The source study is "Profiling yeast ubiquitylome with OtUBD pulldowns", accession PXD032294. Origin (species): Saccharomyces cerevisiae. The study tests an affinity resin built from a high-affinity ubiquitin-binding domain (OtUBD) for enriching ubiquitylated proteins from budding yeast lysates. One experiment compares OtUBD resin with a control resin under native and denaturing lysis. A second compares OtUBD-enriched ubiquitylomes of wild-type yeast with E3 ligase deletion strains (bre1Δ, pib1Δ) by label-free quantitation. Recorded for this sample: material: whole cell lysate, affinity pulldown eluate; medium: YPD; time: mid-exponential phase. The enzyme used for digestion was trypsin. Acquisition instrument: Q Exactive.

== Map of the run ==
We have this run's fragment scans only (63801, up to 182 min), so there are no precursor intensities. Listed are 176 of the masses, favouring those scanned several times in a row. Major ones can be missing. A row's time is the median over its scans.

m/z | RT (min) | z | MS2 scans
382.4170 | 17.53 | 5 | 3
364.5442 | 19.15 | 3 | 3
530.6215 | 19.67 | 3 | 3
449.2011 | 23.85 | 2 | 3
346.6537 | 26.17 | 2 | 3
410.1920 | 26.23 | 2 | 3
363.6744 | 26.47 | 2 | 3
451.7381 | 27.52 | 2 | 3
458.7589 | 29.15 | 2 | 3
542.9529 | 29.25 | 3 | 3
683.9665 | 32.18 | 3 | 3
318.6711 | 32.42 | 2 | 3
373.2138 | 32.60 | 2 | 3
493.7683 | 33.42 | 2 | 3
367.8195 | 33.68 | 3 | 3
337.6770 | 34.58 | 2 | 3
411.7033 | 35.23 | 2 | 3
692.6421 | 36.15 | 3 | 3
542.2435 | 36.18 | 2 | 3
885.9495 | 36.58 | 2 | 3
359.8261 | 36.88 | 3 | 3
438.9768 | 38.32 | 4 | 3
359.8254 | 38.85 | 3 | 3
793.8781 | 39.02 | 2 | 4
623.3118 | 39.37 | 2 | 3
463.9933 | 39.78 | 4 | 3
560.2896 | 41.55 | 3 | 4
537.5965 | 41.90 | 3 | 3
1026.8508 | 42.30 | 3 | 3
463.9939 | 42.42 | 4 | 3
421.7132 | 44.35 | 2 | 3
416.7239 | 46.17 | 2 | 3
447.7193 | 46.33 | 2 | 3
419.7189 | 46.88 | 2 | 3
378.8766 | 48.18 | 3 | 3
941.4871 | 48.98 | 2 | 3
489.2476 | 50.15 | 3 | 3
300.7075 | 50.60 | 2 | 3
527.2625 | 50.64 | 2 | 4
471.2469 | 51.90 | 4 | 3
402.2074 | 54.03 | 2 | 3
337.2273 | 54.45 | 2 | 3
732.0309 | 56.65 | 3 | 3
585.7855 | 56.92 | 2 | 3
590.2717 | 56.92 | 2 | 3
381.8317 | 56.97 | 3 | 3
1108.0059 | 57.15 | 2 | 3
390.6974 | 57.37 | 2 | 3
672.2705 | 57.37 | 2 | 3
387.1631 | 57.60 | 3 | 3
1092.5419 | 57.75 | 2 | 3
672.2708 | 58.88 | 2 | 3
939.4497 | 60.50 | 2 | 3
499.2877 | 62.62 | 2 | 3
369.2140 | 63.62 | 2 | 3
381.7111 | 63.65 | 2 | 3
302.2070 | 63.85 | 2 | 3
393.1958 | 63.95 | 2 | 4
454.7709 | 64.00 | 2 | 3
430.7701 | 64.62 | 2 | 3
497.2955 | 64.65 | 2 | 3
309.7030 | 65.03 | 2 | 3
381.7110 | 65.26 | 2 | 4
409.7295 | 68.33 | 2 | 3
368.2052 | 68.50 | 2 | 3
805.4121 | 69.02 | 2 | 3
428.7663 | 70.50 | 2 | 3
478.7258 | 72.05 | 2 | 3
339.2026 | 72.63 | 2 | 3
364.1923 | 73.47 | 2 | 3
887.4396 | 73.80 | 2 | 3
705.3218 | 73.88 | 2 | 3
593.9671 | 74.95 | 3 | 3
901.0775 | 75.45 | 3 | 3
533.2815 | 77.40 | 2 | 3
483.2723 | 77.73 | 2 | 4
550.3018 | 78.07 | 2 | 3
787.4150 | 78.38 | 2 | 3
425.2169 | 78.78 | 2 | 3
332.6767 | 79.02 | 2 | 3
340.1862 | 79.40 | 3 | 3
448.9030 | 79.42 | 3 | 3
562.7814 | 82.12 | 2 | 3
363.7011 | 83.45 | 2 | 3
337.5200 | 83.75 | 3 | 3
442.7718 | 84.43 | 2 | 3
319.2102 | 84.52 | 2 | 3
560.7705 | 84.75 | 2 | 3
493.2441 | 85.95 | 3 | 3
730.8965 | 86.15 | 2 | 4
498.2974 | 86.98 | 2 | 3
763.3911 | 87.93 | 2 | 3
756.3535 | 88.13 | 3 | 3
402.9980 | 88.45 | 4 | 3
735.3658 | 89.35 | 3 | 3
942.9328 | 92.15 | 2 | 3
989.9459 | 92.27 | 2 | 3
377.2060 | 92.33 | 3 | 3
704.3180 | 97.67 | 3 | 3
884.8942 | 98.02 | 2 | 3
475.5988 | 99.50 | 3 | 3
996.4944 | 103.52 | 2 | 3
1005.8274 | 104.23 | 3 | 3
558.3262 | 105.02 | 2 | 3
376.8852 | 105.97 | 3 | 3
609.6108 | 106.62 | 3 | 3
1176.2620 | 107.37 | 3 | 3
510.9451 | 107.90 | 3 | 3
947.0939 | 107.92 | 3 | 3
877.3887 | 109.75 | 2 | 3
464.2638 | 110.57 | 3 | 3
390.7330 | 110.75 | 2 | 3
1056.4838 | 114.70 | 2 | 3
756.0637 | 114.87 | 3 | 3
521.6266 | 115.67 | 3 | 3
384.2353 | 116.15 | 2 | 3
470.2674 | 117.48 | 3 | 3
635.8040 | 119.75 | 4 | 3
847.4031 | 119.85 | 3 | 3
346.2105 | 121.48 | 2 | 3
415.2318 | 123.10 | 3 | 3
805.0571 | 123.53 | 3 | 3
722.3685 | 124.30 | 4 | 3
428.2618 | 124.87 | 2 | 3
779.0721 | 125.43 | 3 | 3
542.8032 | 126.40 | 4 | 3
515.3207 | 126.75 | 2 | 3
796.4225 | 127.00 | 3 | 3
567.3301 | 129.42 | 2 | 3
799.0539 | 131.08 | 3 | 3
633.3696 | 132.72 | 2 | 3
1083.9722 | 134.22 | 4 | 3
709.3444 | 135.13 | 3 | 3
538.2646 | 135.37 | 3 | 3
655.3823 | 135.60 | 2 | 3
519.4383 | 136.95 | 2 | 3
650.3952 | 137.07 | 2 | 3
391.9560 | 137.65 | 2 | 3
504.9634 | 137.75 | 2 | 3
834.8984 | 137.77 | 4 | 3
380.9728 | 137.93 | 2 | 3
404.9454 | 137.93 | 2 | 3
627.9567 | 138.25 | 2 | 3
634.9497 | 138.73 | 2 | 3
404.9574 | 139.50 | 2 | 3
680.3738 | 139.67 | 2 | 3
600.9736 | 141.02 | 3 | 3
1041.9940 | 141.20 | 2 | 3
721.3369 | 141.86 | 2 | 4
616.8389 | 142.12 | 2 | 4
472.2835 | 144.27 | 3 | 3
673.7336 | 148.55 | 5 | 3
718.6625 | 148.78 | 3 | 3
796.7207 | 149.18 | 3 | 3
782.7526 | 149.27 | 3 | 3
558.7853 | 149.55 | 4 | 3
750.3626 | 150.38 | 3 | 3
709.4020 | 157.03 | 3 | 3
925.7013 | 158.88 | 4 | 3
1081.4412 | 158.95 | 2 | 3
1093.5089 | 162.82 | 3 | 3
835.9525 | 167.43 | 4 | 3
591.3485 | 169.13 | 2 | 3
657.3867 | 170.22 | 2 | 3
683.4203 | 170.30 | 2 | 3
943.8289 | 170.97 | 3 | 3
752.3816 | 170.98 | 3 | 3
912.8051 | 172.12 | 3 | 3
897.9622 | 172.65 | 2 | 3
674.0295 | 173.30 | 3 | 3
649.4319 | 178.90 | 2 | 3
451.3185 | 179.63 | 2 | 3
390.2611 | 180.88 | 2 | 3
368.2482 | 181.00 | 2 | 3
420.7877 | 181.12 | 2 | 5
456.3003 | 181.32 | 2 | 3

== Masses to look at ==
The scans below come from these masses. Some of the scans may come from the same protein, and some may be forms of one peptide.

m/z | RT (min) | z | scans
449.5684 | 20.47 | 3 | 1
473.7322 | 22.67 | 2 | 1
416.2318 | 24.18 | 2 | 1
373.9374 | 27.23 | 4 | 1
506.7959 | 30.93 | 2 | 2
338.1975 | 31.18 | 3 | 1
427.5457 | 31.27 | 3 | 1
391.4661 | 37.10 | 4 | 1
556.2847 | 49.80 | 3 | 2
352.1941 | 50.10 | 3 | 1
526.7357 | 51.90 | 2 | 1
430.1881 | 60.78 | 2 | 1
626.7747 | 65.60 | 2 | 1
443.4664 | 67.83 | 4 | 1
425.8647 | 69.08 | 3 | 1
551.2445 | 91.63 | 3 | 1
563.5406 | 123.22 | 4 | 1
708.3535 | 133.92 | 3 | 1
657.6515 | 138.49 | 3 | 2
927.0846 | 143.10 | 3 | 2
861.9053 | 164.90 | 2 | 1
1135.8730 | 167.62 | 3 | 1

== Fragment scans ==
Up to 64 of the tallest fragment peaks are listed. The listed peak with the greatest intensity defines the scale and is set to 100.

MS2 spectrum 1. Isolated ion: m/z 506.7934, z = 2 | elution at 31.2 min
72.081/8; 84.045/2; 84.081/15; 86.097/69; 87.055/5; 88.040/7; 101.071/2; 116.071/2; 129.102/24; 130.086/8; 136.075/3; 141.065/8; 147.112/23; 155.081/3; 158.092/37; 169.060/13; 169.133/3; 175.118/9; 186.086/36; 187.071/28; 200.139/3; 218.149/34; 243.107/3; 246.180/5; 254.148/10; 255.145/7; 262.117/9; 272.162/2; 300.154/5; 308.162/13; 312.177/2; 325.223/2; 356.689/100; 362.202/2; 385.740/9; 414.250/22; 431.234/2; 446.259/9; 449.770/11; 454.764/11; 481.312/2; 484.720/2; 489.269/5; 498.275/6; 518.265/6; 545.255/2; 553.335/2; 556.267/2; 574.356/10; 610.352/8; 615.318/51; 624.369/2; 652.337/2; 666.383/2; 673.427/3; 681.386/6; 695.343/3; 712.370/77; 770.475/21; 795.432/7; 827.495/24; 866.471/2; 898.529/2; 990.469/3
Peptide call: NAGPVKVEAK 0.99
What each peak is:
immonium V	72.08
immonium E-H2O	84.05
immonium K-NH3	84.08
a1	87.06
y1-H2O	129.10
y1-NH3	130.09
y1	147.11
a2	158.09
b2-NH3	169.06
b2	186.09
y2-H2O	200.14
y2	218.15
b3	243.11
int(GPV)	254.15
int(PVK)	325.22
y7²⁺	385.74
y8²⁺	414.25
y4	446.26
y9²⁺	449.77
parent-NH3²⁺	498.28
int(PVKVE)	553.34
y5	574.36
int(PVKVEA)	624.37
y6	673.43
y7	770.48
b8	795.43
y8	827.50
b9	866.47
y9	898.53
Looks chimeric with: EGIPPSQQR, charge 2, m/z 506.26; its peaks: y1 175.12, b2 187.07, b3 300.15, y3 431.23, y4 518.27, y5 615.32, y6 712.37

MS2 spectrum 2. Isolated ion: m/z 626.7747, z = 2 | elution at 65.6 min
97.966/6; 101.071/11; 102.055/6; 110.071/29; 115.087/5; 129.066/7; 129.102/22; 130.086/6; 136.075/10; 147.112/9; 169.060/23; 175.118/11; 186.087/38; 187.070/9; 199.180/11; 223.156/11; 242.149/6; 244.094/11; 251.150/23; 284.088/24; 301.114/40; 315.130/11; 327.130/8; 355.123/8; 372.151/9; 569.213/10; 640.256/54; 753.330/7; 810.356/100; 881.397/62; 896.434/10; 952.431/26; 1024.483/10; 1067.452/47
Peptide call: GQDAAGIATC(+45.99)GSR 0.99
What each peak is:
immonium Q	101.07
int(AG)	129.07
b2-NH3	169.06
y1	175.12
b2	186.09
int(DA)	187.07
int(AGI)	242.15
int(QD)	244.09
b3-NH3	284.09
b3	301.11
int(QDA)	315.13
b4-NH3	355.12
b4	372.15
y5	569.21
y6	640.26
y7	753.33
y8	810.36
y9	881.40
y10	952.43
y11	1067.45

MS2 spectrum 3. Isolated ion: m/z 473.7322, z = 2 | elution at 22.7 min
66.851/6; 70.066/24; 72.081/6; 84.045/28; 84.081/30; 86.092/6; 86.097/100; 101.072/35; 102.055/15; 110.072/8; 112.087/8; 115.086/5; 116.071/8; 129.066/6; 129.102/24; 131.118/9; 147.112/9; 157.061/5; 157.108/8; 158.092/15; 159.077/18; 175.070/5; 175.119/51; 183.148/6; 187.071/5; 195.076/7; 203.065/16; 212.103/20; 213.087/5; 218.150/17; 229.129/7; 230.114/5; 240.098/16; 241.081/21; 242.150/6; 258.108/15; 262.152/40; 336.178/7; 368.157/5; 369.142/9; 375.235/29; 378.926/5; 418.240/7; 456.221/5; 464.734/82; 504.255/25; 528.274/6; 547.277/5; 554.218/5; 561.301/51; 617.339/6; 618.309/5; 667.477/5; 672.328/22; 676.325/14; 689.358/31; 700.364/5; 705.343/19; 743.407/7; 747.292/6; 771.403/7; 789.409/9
Peptide call: QEQGEISR 0.99
What each peak is:
immonium E-H2O	84.05
immonium L/I	86.10
a1	101.07
immonium E	102.06
immonium R-NH3	112.09
y1-H2O	157.11
y1-NH3	158.09
int(GE-CO)	159.08
y1	175.12
int(GE)	187.07
a2	230.11
b2-H2O	240.10
b2-NH3	241.08
b2	258.11
y2	262.15
y6-H2O²⁺	336.18
b3-H2O	368.16
b3-NH3	369.14
y3	375.24
b5-H2O	554.22
y5	561.30
y6-NH3	672.33
y6	689.36
Looks chimeric with: RLEEATAR, charge 2, m/z 473.26; its peaks: y4 418.24, b4 528.27, y6 676.33, b6 700.36, b7 771.40, y7 789.41

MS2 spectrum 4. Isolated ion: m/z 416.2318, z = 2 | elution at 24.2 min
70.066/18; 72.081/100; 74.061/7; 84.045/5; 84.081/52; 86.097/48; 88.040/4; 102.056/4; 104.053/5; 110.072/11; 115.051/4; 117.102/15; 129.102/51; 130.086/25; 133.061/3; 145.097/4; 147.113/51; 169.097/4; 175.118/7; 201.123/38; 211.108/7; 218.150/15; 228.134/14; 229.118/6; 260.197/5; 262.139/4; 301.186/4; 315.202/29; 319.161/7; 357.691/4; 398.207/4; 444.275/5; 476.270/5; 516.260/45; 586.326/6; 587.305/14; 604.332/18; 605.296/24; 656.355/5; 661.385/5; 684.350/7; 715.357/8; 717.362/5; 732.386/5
Peptide call: VQQSEIK 0.99
What each peak is:
immonium V	72.08
immonium E-H2O	84.05
immonium K-NH3	84.08
immonium L/I	86.10
immonium E	102.06
y1-H2O	129.10
y1-NH3	130.09
y1	147.11
b2-NH3	211.11
b2	228.13
y2	260.20
y6-H2O²⁺	357.69
y4	476.27
y5-H2O	586.33
y5-NH3	587.31
y5	604.33
y6-NH3	715.36
y6	732.39

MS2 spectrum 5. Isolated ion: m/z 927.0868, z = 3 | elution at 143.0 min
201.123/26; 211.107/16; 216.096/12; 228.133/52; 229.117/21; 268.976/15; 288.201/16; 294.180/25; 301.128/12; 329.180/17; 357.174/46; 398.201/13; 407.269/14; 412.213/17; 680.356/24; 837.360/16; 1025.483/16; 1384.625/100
Peptide call: LNTTVENWFYNM(+15.99)HSETDGSELFK via the M+1 peak 0.85
What each peak is:
int(TV)	201.12
b2-NH3	211.11
int(NT)	216.10
b2	228.13
int(VE)	229.12
y2	294.18
int(NW)	301.13
b3	329.18
y7²⁺	398.20
y3	407.27
b4-H2O	412.21
y6	680.36
y14²⁺	837.36
y9	1025.48

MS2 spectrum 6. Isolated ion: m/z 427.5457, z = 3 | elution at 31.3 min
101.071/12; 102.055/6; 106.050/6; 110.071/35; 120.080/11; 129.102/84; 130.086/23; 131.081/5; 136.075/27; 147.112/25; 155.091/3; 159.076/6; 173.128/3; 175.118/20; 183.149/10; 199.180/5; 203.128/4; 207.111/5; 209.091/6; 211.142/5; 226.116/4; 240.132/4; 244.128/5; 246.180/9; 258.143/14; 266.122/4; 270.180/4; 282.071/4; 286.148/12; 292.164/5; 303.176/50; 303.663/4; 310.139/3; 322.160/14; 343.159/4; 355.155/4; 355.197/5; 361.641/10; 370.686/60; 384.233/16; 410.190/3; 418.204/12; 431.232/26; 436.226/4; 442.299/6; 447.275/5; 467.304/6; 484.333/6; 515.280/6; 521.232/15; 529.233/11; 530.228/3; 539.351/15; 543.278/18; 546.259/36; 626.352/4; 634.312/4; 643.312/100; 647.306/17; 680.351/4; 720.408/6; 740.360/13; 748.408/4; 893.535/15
Peptide call: YKNDITQDQR 0.99
What each peak is:
immonium Q	101.07
immonium Y	136.08
y1	175.12
y2-NH3	286.15
b2	292.16
y2	303.18
int(NDI)	343.16
y3	418.20
b4	521.23
y4-NH3	529.23
y4	546.26
b5	634.31
y5	647.31

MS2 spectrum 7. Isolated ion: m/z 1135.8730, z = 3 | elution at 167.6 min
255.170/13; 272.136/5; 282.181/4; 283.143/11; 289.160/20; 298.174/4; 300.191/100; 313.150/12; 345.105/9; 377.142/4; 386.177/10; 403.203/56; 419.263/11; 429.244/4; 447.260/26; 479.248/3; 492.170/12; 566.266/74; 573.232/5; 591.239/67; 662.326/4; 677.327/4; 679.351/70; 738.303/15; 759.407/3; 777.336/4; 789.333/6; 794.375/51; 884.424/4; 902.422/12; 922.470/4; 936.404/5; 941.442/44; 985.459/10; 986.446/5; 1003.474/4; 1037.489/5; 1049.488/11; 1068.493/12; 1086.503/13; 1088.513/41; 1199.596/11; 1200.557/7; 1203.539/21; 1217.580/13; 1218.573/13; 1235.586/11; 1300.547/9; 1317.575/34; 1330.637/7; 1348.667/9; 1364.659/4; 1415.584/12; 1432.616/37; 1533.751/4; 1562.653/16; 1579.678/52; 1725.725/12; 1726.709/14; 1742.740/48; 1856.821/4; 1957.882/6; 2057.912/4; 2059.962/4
Peptide call: SVIFPQSYDPTITTLYFDNDFFDLYNNR 0.99
What each peak is:
y2-NH3	272.14
b3-H2O	282.18
y2	289.16
b3	300.19
int(PQS)	313.15
int(DND)	345.11
int(FDN)	377.14
y3-NH3	386.18
y3	403.20
a4	419.26
b4-H2O	429.24
b4	447.26
int(TTLY)	479.25
int(FDND)	492.17
y4	566.27
int(PQSYD)	591.24
y5-NH3	662.33
y5	679.35
b7	759.41
y6	794.38
b8	922.47
y7	941.44
b9	1037.49
y8	1088.51
y9	1203.54
b11-H2O	1217.58
b11-NH3	1218.57
b11	1235.59
y10-NH3	1300.55
y10	1317.58
b12	1348.67
y11-NH3	1415.58
y11	1432.62
b14-NH3	1533.75
y12-NH3	1562.65
y12	1579.68
y13-NH3	1725.73
y13	1742.74
y16	2057.91

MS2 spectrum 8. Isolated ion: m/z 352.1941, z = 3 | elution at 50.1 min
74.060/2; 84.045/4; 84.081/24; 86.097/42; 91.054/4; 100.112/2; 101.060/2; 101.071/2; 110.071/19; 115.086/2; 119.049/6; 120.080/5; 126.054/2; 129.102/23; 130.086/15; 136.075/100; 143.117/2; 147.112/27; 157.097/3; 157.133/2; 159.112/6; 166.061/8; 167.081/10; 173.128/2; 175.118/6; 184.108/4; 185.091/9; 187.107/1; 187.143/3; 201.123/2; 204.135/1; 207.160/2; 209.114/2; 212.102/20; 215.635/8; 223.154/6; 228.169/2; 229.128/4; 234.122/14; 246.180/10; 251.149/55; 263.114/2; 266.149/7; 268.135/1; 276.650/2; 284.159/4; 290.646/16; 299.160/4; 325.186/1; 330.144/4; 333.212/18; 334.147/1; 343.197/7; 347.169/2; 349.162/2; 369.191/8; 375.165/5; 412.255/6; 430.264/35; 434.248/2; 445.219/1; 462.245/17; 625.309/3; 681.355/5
Peptide call: LHPNYPSVK 0.99
What each peak is:
y1²⁺	74.06
immonium K-NH3	84.08
immonium L/I	86.10
immonium H	110.07
y1-H2O	129.10
y1-NH3	130.09
immonium Y	136.08
y1	147.11
int(PS-CO)	157.10
int(SV-CO)	159.11
int(PS-H2O)	167.08
int(PN-CO)	184.11
int(PS)	185.09
int(SV)	187.11
int(PN)	212.10
y4²⁺	215.64
a2	223.15
y2-H2O	228.17
y2	246.18
b2	251.15
int(PSV-H2O)	266.15
int(PSV)	284.16
y3	333.21
int(HPN)	349.16
int(PNY)	375.17
y4-H2O	412.26
y4	430.26
a4	434.25
b4-NH3	445.22
b4	462.25
b5	625.31

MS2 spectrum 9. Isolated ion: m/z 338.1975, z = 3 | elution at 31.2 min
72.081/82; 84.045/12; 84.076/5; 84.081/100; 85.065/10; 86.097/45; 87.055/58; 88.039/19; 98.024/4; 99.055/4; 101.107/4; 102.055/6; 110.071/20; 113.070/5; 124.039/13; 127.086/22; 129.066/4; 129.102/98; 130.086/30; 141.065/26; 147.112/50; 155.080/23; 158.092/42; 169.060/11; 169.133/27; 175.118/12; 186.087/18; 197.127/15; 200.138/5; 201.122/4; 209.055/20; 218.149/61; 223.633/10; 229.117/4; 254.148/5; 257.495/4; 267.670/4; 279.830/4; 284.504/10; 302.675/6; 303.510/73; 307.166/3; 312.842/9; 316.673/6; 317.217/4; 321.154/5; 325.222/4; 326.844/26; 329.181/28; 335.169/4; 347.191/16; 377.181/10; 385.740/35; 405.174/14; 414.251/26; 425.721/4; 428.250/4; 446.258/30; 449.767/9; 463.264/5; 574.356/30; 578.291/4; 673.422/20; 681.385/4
The same neutral mass as scan 1, in a different charge state and at about the same time. The peaks in common include that scan's y1, y2, y4, y5, y6, y7²⁺, y8²⁺ and y9²⁺.
Peptide call: NAGPVKVEAK 0.99
What each peak is:
immonium V	72.08
immonium E-H2O	84.05
immonium K-NH3	84.08
a1	87.06
immonium K	101.11
immonium E	102.06
int(GP-CO)	127.09
int(AG)	129.07
y1-H2O	129.10
y1-NH3	130.09
y1	147.11
int(GP)	155.08
a2	158.09
b2-NH3	169.06
int(PV-CO)	169.13
b2	186.09
int(PV)	197.13
y2-H2O	200.14
y2-NH3	201.12
y2	218.15
y4²⁺	223.63
int(VE)	229.12
int(GPV)	254.15
y7³⁺	257.50
int(PVK)	325.22
y3-H2O	329.18
y3	347.19
y7²⁺	385.74
y8²⁺	414.25
y4-H2O	428.25
y4	446.26
y9²⁺	449.77
y5	574.36
y6	673.42

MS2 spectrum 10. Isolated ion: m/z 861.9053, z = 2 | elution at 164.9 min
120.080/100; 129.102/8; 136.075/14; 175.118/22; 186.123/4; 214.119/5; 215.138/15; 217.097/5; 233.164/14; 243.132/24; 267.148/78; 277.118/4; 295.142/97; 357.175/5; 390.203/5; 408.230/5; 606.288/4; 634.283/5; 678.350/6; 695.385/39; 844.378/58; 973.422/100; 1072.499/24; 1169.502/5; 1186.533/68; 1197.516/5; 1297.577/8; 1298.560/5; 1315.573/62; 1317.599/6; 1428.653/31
Peptide call: FFLENVEC(+45.99)PFYLR 0.99
What each peak is:
immonium F	120.08
immonium Y	136.08
y1	175.12
int(NV-CO)	186.12
int(NV)	214.12
int(LE-CO)	215.14
int(LE)	243.13
a2	267.15
b2	295.14
int(LEN)	357.18
int(FLE)	390.20
b3	408.23
b5-NH3	634.28
y5-NH3	678.35
y5	695.39
y6	844.38
y7	973.42
y8	1072.50
y9-NH3	1169.50
y9	1186.53
y10-H2O	1297.58
y10-NH3	1298.56
y10	1315.57
y11	1428.65

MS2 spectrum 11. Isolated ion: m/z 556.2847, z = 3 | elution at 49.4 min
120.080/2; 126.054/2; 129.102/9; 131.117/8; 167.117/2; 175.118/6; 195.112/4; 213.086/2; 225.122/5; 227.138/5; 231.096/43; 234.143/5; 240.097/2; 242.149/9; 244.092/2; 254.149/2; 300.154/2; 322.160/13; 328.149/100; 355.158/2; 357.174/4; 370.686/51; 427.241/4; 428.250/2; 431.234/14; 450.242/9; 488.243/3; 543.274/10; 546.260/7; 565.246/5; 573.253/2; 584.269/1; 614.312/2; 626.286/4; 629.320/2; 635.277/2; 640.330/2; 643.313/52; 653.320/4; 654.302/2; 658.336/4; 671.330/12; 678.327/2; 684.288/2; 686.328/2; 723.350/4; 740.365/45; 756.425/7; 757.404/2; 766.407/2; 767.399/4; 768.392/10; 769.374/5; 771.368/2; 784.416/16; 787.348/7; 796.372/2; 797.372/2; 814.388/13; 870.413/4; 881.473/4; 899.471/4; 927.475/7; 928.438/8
Peptide call: no peptide assigned

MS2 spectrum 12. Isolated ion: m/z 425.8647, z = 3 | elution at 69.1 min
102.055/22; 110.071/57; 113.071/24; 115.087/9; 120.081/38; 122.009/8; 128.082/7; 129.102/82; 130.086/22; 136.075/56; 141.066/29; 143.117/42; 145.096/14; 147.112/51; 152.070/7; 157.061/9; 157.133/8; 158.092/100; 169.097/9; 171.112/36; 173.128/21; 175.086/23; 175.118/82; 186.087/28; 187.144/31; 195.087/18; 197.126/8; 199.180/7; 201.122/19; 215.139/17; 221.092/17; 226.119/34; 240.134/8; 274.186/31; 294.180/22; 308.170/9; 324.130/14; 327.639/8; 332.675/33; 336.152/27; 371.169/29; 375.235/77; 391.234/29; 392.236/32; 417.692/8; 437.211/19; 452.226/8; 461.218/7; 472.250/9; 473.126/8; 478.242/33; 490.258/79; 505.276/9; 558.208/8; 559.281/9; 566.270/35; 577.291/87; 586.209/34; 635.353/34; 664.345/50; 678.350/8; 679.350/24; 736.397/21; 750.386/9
Peptide call: LGHEC(+45.99)LSDTVR 0.99
What each peak is:
immonium E	102.06
immonium H	110.07
a2	143.12
y1-NH3	158.09
b2	171.11
y1	175.12
y2	274.19
b3	308.17
int(GHE)	324.13
y3	375.24
b4	437.21
y4-H2O	472.25
int(GHEC(+45.99))	473.13
y4	490.26
y5-H2O	559.28
y5	577.29
b5	586.21

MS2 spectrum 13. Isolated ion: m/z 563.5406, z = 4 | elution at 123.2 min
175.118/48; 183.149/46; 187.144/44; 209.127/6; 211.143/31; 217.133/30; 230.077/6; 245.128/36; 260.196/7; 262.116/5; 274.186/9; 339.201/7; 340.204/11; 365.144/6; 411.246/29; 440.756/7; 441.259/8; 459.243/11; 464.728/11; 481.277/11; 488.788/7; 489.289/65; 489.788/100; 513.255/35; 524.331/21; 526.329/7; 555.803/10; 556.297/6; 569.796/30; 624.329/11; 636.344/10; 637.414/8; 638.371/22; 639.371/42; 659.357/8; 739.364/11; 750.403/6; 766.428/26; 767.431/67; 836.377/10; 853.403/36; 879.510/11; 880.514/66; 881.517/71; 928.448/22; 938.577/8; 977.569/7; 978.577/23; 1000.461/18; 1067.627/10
Peptide call: KVDGVHYEPLLFNDNSYLK 0.99
What each peak is:
b2-NH3	211.14
y2	260.20
int(NSY)	365.14
b8²⁺	464.73
b5-H2O	481.28
b9²⁺	513.26
b10²⁺	569.80
y5	624.33
b6	636.34
y6	739.36
y7-NH3	836.38
y7	853.40
b8	928.45
y8	1000.46

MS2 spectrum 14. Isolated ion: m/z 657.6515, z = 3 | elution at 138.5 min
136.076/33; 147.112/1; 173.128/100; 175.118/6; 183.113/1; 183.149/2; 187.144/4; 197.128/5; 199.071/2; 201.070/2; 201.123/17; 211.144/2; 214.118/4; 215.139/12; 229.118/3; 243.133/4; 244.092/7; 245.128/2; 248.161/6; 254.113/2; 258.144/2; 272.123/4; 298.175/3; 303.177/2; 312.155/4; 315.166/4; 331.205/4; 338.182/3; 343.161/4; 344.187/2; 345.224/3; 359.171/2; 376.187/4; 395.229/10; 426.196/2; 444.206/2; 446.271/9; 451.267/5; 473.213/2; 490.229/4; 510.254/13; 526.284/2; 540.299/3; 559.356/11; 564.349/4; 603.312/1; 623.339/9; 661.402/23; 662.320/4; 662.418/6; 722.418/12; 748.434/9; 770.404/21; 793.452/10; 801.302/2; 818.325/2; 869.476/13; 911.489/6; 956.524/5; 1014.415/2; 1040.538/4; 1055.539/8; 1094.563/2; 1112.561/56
Peptide call: ELPFNNSEEYSPLLYR 0.99
What each peak is:
immonium Y	136.08
y1	175.12
a2	215.14
b2	243.13
int(SPL)	298.18
y5²⁺	331.21
y2	338.18
int(PFN)	359.17
y3	451.27
int(PFNN)	473.21
y4	564.35
y5	661.40
y6	748.43
y7	911.49
y8	1040.54

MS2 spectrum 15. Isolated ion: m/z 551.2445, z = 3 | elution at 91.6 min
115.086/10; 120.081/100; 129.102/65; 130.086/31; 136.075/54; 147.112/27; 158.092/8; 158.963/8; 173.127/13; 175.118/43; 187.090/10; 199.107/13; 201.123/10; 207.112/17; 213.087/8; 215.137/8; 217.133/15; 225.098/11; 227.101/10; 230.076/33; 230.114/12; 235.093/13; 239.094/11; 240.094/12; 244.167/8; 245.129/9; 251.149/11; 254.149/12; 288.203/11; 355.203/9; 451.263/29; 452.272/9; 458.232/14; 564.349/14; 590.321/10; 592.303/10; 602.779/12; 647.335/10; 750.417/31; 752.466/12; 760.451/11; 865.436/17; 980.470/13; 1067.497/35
Peptide call: LC(+45.99)NAHSDN(+0.98)GELYLR 0.99
What each peak is:
immonium Y	136.08
y1-NH3	158.09
y1	175.12
a2	235.09
y2	288.20
y3	451.26
y4	564.35
y10²⁺	602.78
y6	750.42
y7	865.44
y8	980.47
y9	1067.50

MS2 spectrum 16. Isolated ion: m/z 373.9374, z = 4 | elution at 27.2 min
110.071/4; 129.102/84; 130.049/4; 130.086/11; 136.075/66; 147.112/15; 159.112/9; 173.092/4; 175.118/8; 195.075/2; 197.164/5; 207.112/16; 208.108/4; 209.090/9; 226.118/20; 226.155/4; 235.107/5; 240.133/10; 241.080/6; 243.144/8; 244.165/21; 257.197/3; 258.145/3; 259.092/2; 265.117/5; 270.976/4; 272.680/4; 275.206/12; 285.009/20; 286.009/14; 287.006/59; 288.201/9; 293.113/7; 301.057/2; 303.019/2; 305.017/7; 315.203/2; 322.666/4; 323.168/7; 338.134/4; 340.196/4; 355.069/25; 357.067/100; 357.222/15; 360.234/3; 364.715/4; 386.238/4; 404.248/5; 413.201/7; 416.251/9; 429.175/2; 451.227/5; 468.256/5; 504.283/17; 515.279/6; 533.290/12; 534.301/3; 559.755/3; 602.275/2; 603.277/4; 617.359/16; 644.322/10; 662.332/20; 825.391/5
Peptide call: KNPQEAYEEEKK 0.99
What each peak is:
y1-H2O	129.10
y1-NH3	130.09
immonium Y	136.08
y1	147.11
b2-NH3	226.12
b2	243.14
y2-H2O	257.20
y4-H2O²⁺	258.15
y2	275.21
y5-H2O²⁺	322.67
b3-NH3	323.17
b3	340.20
y3-H2O	386.24
y3	404.25
y6²⁺	413.20
b4-NH3	451.23
b4	468.26
y4-H2O	515.28
y4	533.29
y5-H2O	644.32
y5	662.33
y6	825.39

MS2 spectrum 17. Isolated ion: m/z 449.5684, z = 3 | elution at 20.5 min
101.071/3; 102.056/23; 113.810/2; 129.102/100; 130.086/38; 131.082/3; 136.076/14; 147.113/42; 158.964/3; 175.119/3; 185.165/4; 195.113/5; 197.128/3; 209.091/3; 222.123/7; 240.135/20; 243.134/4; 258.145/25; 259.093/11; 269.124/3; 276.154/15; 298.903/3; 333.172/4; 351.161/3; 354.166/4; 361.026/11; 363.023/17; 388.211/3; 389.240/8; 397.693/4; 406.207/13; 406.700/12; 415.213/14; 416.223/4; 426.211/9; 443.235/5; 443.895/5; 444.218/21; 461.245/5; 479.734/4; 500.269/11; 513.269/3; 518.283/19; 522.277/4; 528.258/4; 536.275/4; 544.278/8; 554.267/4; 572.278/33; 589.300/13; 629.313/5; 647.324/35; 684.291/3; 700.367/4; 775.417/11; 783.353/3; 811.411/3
Peptide call: ERGTQKEELEK 0.99
What each peak is:
immonium Q	101.07
a1	102.06
y1-H2O	129.10
y1-NH3	130.09
y1	147.11
int(EL)	243.13
y2-H2O	258.15
int(EE)	259.09
b2-NH3	269.12
y2	276.15
y6²⁺	388.21
y3	389.24
b7-H2O²⁺	406.21
b7-NH3²⁺	406.70
b7²⁺	415.21
a4	416.22
b4-H2O	426.21
y7-H2O²⁺	443.24
parent-NH3³⁺	443.90
b4	444.22
b8²⁺	479.73
y4-H2O	500.27
y4	518.28
y9-H2O²⁺	522.28
b9²⁺	536.28
b5-H2O	554.27
b5	572.28
y5-H2O	629.31
y5	647.32
b6	700.37
y6	775.42
b7-H2O	811.41

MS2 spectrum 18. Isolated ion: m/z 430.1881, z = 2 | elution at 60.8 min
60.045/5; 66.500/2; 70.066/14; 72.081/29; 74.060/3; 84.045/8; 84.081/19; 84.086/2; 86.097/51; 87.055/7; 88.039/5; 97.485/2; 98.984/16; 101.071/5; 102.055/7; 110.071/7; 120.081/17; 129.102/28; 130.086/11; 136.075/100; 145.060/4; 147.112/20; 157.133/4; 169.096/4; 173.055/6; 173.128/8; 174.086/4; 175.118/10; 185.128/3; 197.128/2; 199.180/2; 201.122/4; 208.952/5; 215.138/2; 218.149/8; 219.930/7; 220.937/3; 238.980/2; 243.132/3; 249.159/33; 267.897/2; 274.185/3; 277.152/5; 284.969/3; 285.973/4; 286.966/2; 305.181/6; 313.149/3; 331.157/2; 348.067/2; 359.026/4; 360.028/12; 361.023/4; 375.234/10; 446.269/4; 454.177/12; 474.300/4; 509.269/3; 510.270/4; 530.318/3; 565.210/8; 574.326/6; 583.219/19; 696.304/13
Peptide call: YLEC(+45.99)SAK 0.99
What each peak is:
immonium S	60.05
immonium E-H2O	84.05
immonium K-NH3	84.08
immonium L/I	86.10
immonium E	102.06
y1-H2O	129.10
y1-NH3	130.09
immonium Y	136.08
y1	147.11
y2-NH3	201.12
int(LE-CO)	215.14
y2	218.15
int(LE)	243.13
a2	249.16
b2	277.15
y3	305.18
y4	454.18
y5-H2O	565.21
y5	583.22
y6	696.30

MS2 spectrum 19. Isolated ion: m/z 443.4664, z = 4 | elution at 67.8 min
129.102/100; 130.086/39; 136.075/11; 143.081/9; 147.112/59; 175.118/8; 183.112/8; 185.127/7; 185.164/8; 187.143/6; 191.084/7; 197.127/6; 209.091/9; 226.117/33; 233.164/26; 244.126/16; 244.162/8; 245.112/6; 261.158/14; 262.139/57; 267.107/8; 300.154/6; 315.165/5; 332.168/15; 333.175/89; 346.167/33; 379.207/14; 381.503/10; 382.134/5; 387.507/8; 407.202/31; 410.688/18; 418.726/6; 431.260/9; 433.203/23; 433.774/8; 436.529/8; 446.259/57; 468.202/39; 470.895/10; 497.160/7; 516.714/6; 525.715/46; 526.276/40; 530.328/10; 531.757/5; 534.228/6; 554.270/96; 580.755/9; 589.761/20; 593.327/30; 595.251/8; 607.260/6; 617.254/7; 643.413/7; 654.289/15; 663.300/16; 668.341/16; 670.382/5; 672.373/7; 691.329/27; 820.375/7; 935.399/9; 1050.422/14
Peptide call: RSYFHEDDKFIADK 0.99
What each peak is:
y1-H2O	129.10
y1-NH3	130.09
immonium Y	136.08
y1	147.11
int(IA)	185.13
int(FI-CO)	233.16
y2-H2O	244.13
y2-NH3	245.11
int(FI)	261.16
y2	262.14
int(HE)	267.11
int(IAD)	300.15
y3-H2O	315.17
y3	333.18
b5²⁺	346.17
a3	379.21
int(HED)	382.13
b3	407.20
b6²⁺	410.69
y7²⁺	418.73
y4	446.26
b7²⁺	468.20
int(HEDD)	497.16
b8-H2O²⁺	516.71
b8²⁺	525.72
a4	526.28
y9-H2O²⁺	531.76
b4	554.27
b9-H2O²⁺	580.76
b9²⁺	589.76
y5	593.33
b10-H2O²⁺	654.29
b10²⁺	663.30
b5	691.33
b6	820.38
b7	935.40
b8	1050.42

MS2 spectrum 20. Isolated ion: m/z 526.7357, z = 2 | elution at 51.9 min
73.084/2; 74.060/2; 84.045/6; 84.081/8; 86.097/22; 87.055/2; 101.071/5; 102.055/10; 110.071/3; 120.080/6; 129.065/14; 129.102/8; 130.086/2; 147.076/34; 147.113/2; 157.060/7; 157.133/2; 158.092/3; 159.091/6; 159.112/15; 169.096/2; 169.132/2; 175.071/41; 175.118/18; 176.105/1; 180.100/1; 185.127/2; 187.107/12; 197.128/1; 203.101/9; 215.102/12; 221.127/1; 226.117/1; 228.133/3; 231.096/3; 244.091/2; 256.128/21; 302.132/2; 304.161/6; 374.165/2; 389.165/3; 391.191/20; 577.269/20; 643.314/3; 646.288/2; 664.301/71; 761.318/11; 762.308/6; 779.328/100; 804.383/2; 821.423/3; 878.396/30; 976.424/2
Peptide call: SSVDSWSER 0.99
What each peak is:
immonium E-H2O	84.05
immonium E	102.06
a2	147.08
b2-H2O	157.06
y1-NH3	158.09
immonium W	159.09
int(SV-CO)	159.11
int(SV-H2O)	169.10
b2	175.07
y1	175.12
int(SV)	187.11
int(VD)	215.10
b3-H2O	256.13
int(SVD)	302.13
y2	304.16
y3-NH3	374.17
b4	389.17
y3	391.19
y4	577.27
y5-H2O	646.29
y5	664.30
y6-H2O	761.32
y6-NH3	762.31
y6	779.33
y7	878.40

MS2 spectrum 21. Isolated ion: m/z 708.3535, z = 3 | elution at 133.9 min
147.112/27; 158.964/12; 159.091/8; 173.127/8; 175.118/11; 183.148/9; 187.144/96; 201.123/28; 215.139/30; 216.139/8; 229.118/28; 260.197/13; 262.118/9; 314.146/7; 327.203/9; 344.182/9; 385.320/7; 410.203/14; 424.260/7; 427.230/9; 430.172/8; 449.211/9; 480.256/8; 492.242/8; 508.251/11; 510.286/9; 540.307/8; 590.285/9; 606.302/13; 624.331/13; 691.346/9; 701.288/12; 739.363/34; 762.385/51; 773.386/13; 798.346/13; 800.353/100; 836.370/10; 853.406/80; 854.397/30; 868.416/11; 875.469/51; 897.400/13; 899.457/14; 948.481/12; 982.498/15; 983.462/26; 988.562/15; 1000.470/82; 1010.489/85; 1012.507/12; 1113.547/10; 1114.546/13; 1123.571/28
Relative to scan 13, the neutral mass is about 128.09 Da lighter. Recurring here: that scan's y2, y5, y6, y7 and y8. Shifted by that mass, divided by the ion's charge: scan 13's b6 to 508.25 (b5 here), b8 to 800.35 (b7 here), b9²⁺ to 449.21 (b8²⁺ here).
Peptide call: VDGVHYEPLLFNDNSYLK 0.99
What each peak is:
y1	147.11
y2	260.20
int(FN)	262.12
int(HYE)	430.17
b8²⁺	449.21
a5	480.26
b5	508.25
y4	510.29
y5	624.33
y6	739.36
b7	800.35
y7-NH3	836.37
y7	853.41
y14-NH3²⁺	868.42
b8	897.40
a9	982.50
y8-NH3	983.46
y8	1000.47
b9	1010.49
y17²⁺	1012.51
y9	1113.55
b10	1123.57

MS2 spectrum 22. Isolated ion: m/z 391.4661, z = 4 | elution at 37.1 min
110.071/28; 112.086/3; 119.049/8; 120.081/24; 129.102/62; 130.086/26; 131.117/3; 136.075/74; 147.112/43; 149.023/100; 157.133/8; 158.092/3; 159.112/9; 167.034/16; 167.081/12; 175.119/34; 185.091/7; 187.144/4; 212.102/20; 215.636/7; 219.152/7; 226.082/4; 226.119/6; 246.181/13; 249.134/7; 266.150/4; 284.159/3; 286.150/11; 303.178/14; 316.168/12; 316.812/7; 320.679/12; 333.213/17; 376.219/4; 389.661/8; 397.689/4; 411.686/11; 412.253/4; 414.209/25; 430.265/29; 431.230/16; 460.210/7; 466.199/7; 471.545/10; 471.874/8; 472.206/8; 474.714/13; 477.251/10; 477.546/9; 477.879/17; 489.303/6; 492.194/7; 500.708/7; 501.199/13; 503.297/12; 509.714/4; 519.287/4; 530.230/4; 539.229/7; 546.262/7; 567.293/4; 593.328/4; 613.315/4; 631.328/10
Against scan 8, this peptide measures about 508.27 Da heavier. The peaks in common include scan 8's y1, y2, y3, y4 and y4²⁺.
Peptide call: KHDKLHPNYPSVK 0.90
What each peak is:
immonium H	110.07
y1-H2O	129.10
y1-NH3	130.09
immonium Y	136.08
y1	147.11
y4²⁺	215.64
y2	246.18
b2-NH3	249.13
int(PSV-H2O)	266.15
int(PSV)	284.16
y3	333.21
y4-H2O	412.25
y4	430.27
b8-NH3²⁺	477.25
b9²⁺	567.29
y5	593.33

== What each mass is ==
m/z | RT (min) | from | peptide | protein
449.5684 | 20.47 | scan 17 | ERGTQKEELEK | VTC3
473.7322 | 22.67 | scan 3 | QEQGEISR | CCT8
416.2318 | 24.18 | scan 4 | VQQSEIK | UTP7
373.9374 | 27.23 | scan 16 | KNPQEAYEEEKK | VTC3
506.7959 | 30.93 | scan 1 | NAGPVKVEAK | VTC3
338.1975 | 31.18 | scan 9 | NAGPVKVEAK | VTC3
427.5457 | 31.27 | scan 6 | YKNDITQDQR | ENP1
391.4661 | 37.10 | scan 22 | KHDKLHPNYPSVK | VTC3
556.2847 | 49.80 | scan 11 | unassigned | -
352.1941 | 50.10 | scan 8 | LHPNYPSVK | VTC3
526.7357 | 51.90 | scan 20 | SSVDSWSER | VTC3
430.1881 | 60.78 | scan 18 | YLEC(+45.99)SAK | RHO3
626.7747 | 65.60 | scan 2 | GQDAAGIATC(+45.99)GSR | ADE4
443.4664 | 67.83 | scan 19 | RSYFHEDDKFIADK | TPI1
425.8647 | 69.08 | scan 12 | LGHEC(+45.99)LSDTVR | NUP120
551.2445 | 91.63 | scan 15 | LC(+45.99)NAHSDN(+0.98)GELYLR | NUP120
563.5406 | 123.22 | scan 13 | KVDGVHYEPLLFNDNSYLK | NUP120
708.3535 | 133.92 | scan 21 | VDGVHYEPLLFNDNSYLK | NUP120
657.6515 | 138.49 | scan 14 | ELPFNNSEEYSPLLYR | VTC3
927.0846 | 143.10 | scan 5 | LNTTVENWFYNM(+15.99)HSETDGSELFK via the M+1 peak | NUP120
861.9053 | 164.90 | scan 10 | FFLENVEC(+45.99)PFYLR | NUP120
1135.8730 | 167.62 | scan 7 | SVIFPQSYDPTITTLYFDNDFFDLYNNR | VTC3

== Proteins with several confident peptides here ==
- Scans 1, 7, 8, 9, 14, 16, 17, 20 and 22: 8 peptides of Vacuolar transporter chaperone 3 complex subunit 3 (VTC3, Q02725). These scans cover residues 39-47, 130-142, 151-166, 285-312, 387-397, 559-570 and 689-698 of its 835 residues.
- Scans 5, 10, 12, 13, 15 and 21: 6 peptides of Nucleoporin NUP120 (NUP120, P35729). These scans cover residues 188-206, 486-508, 739-751, 891-901 and 925-938 of its 1037 residues.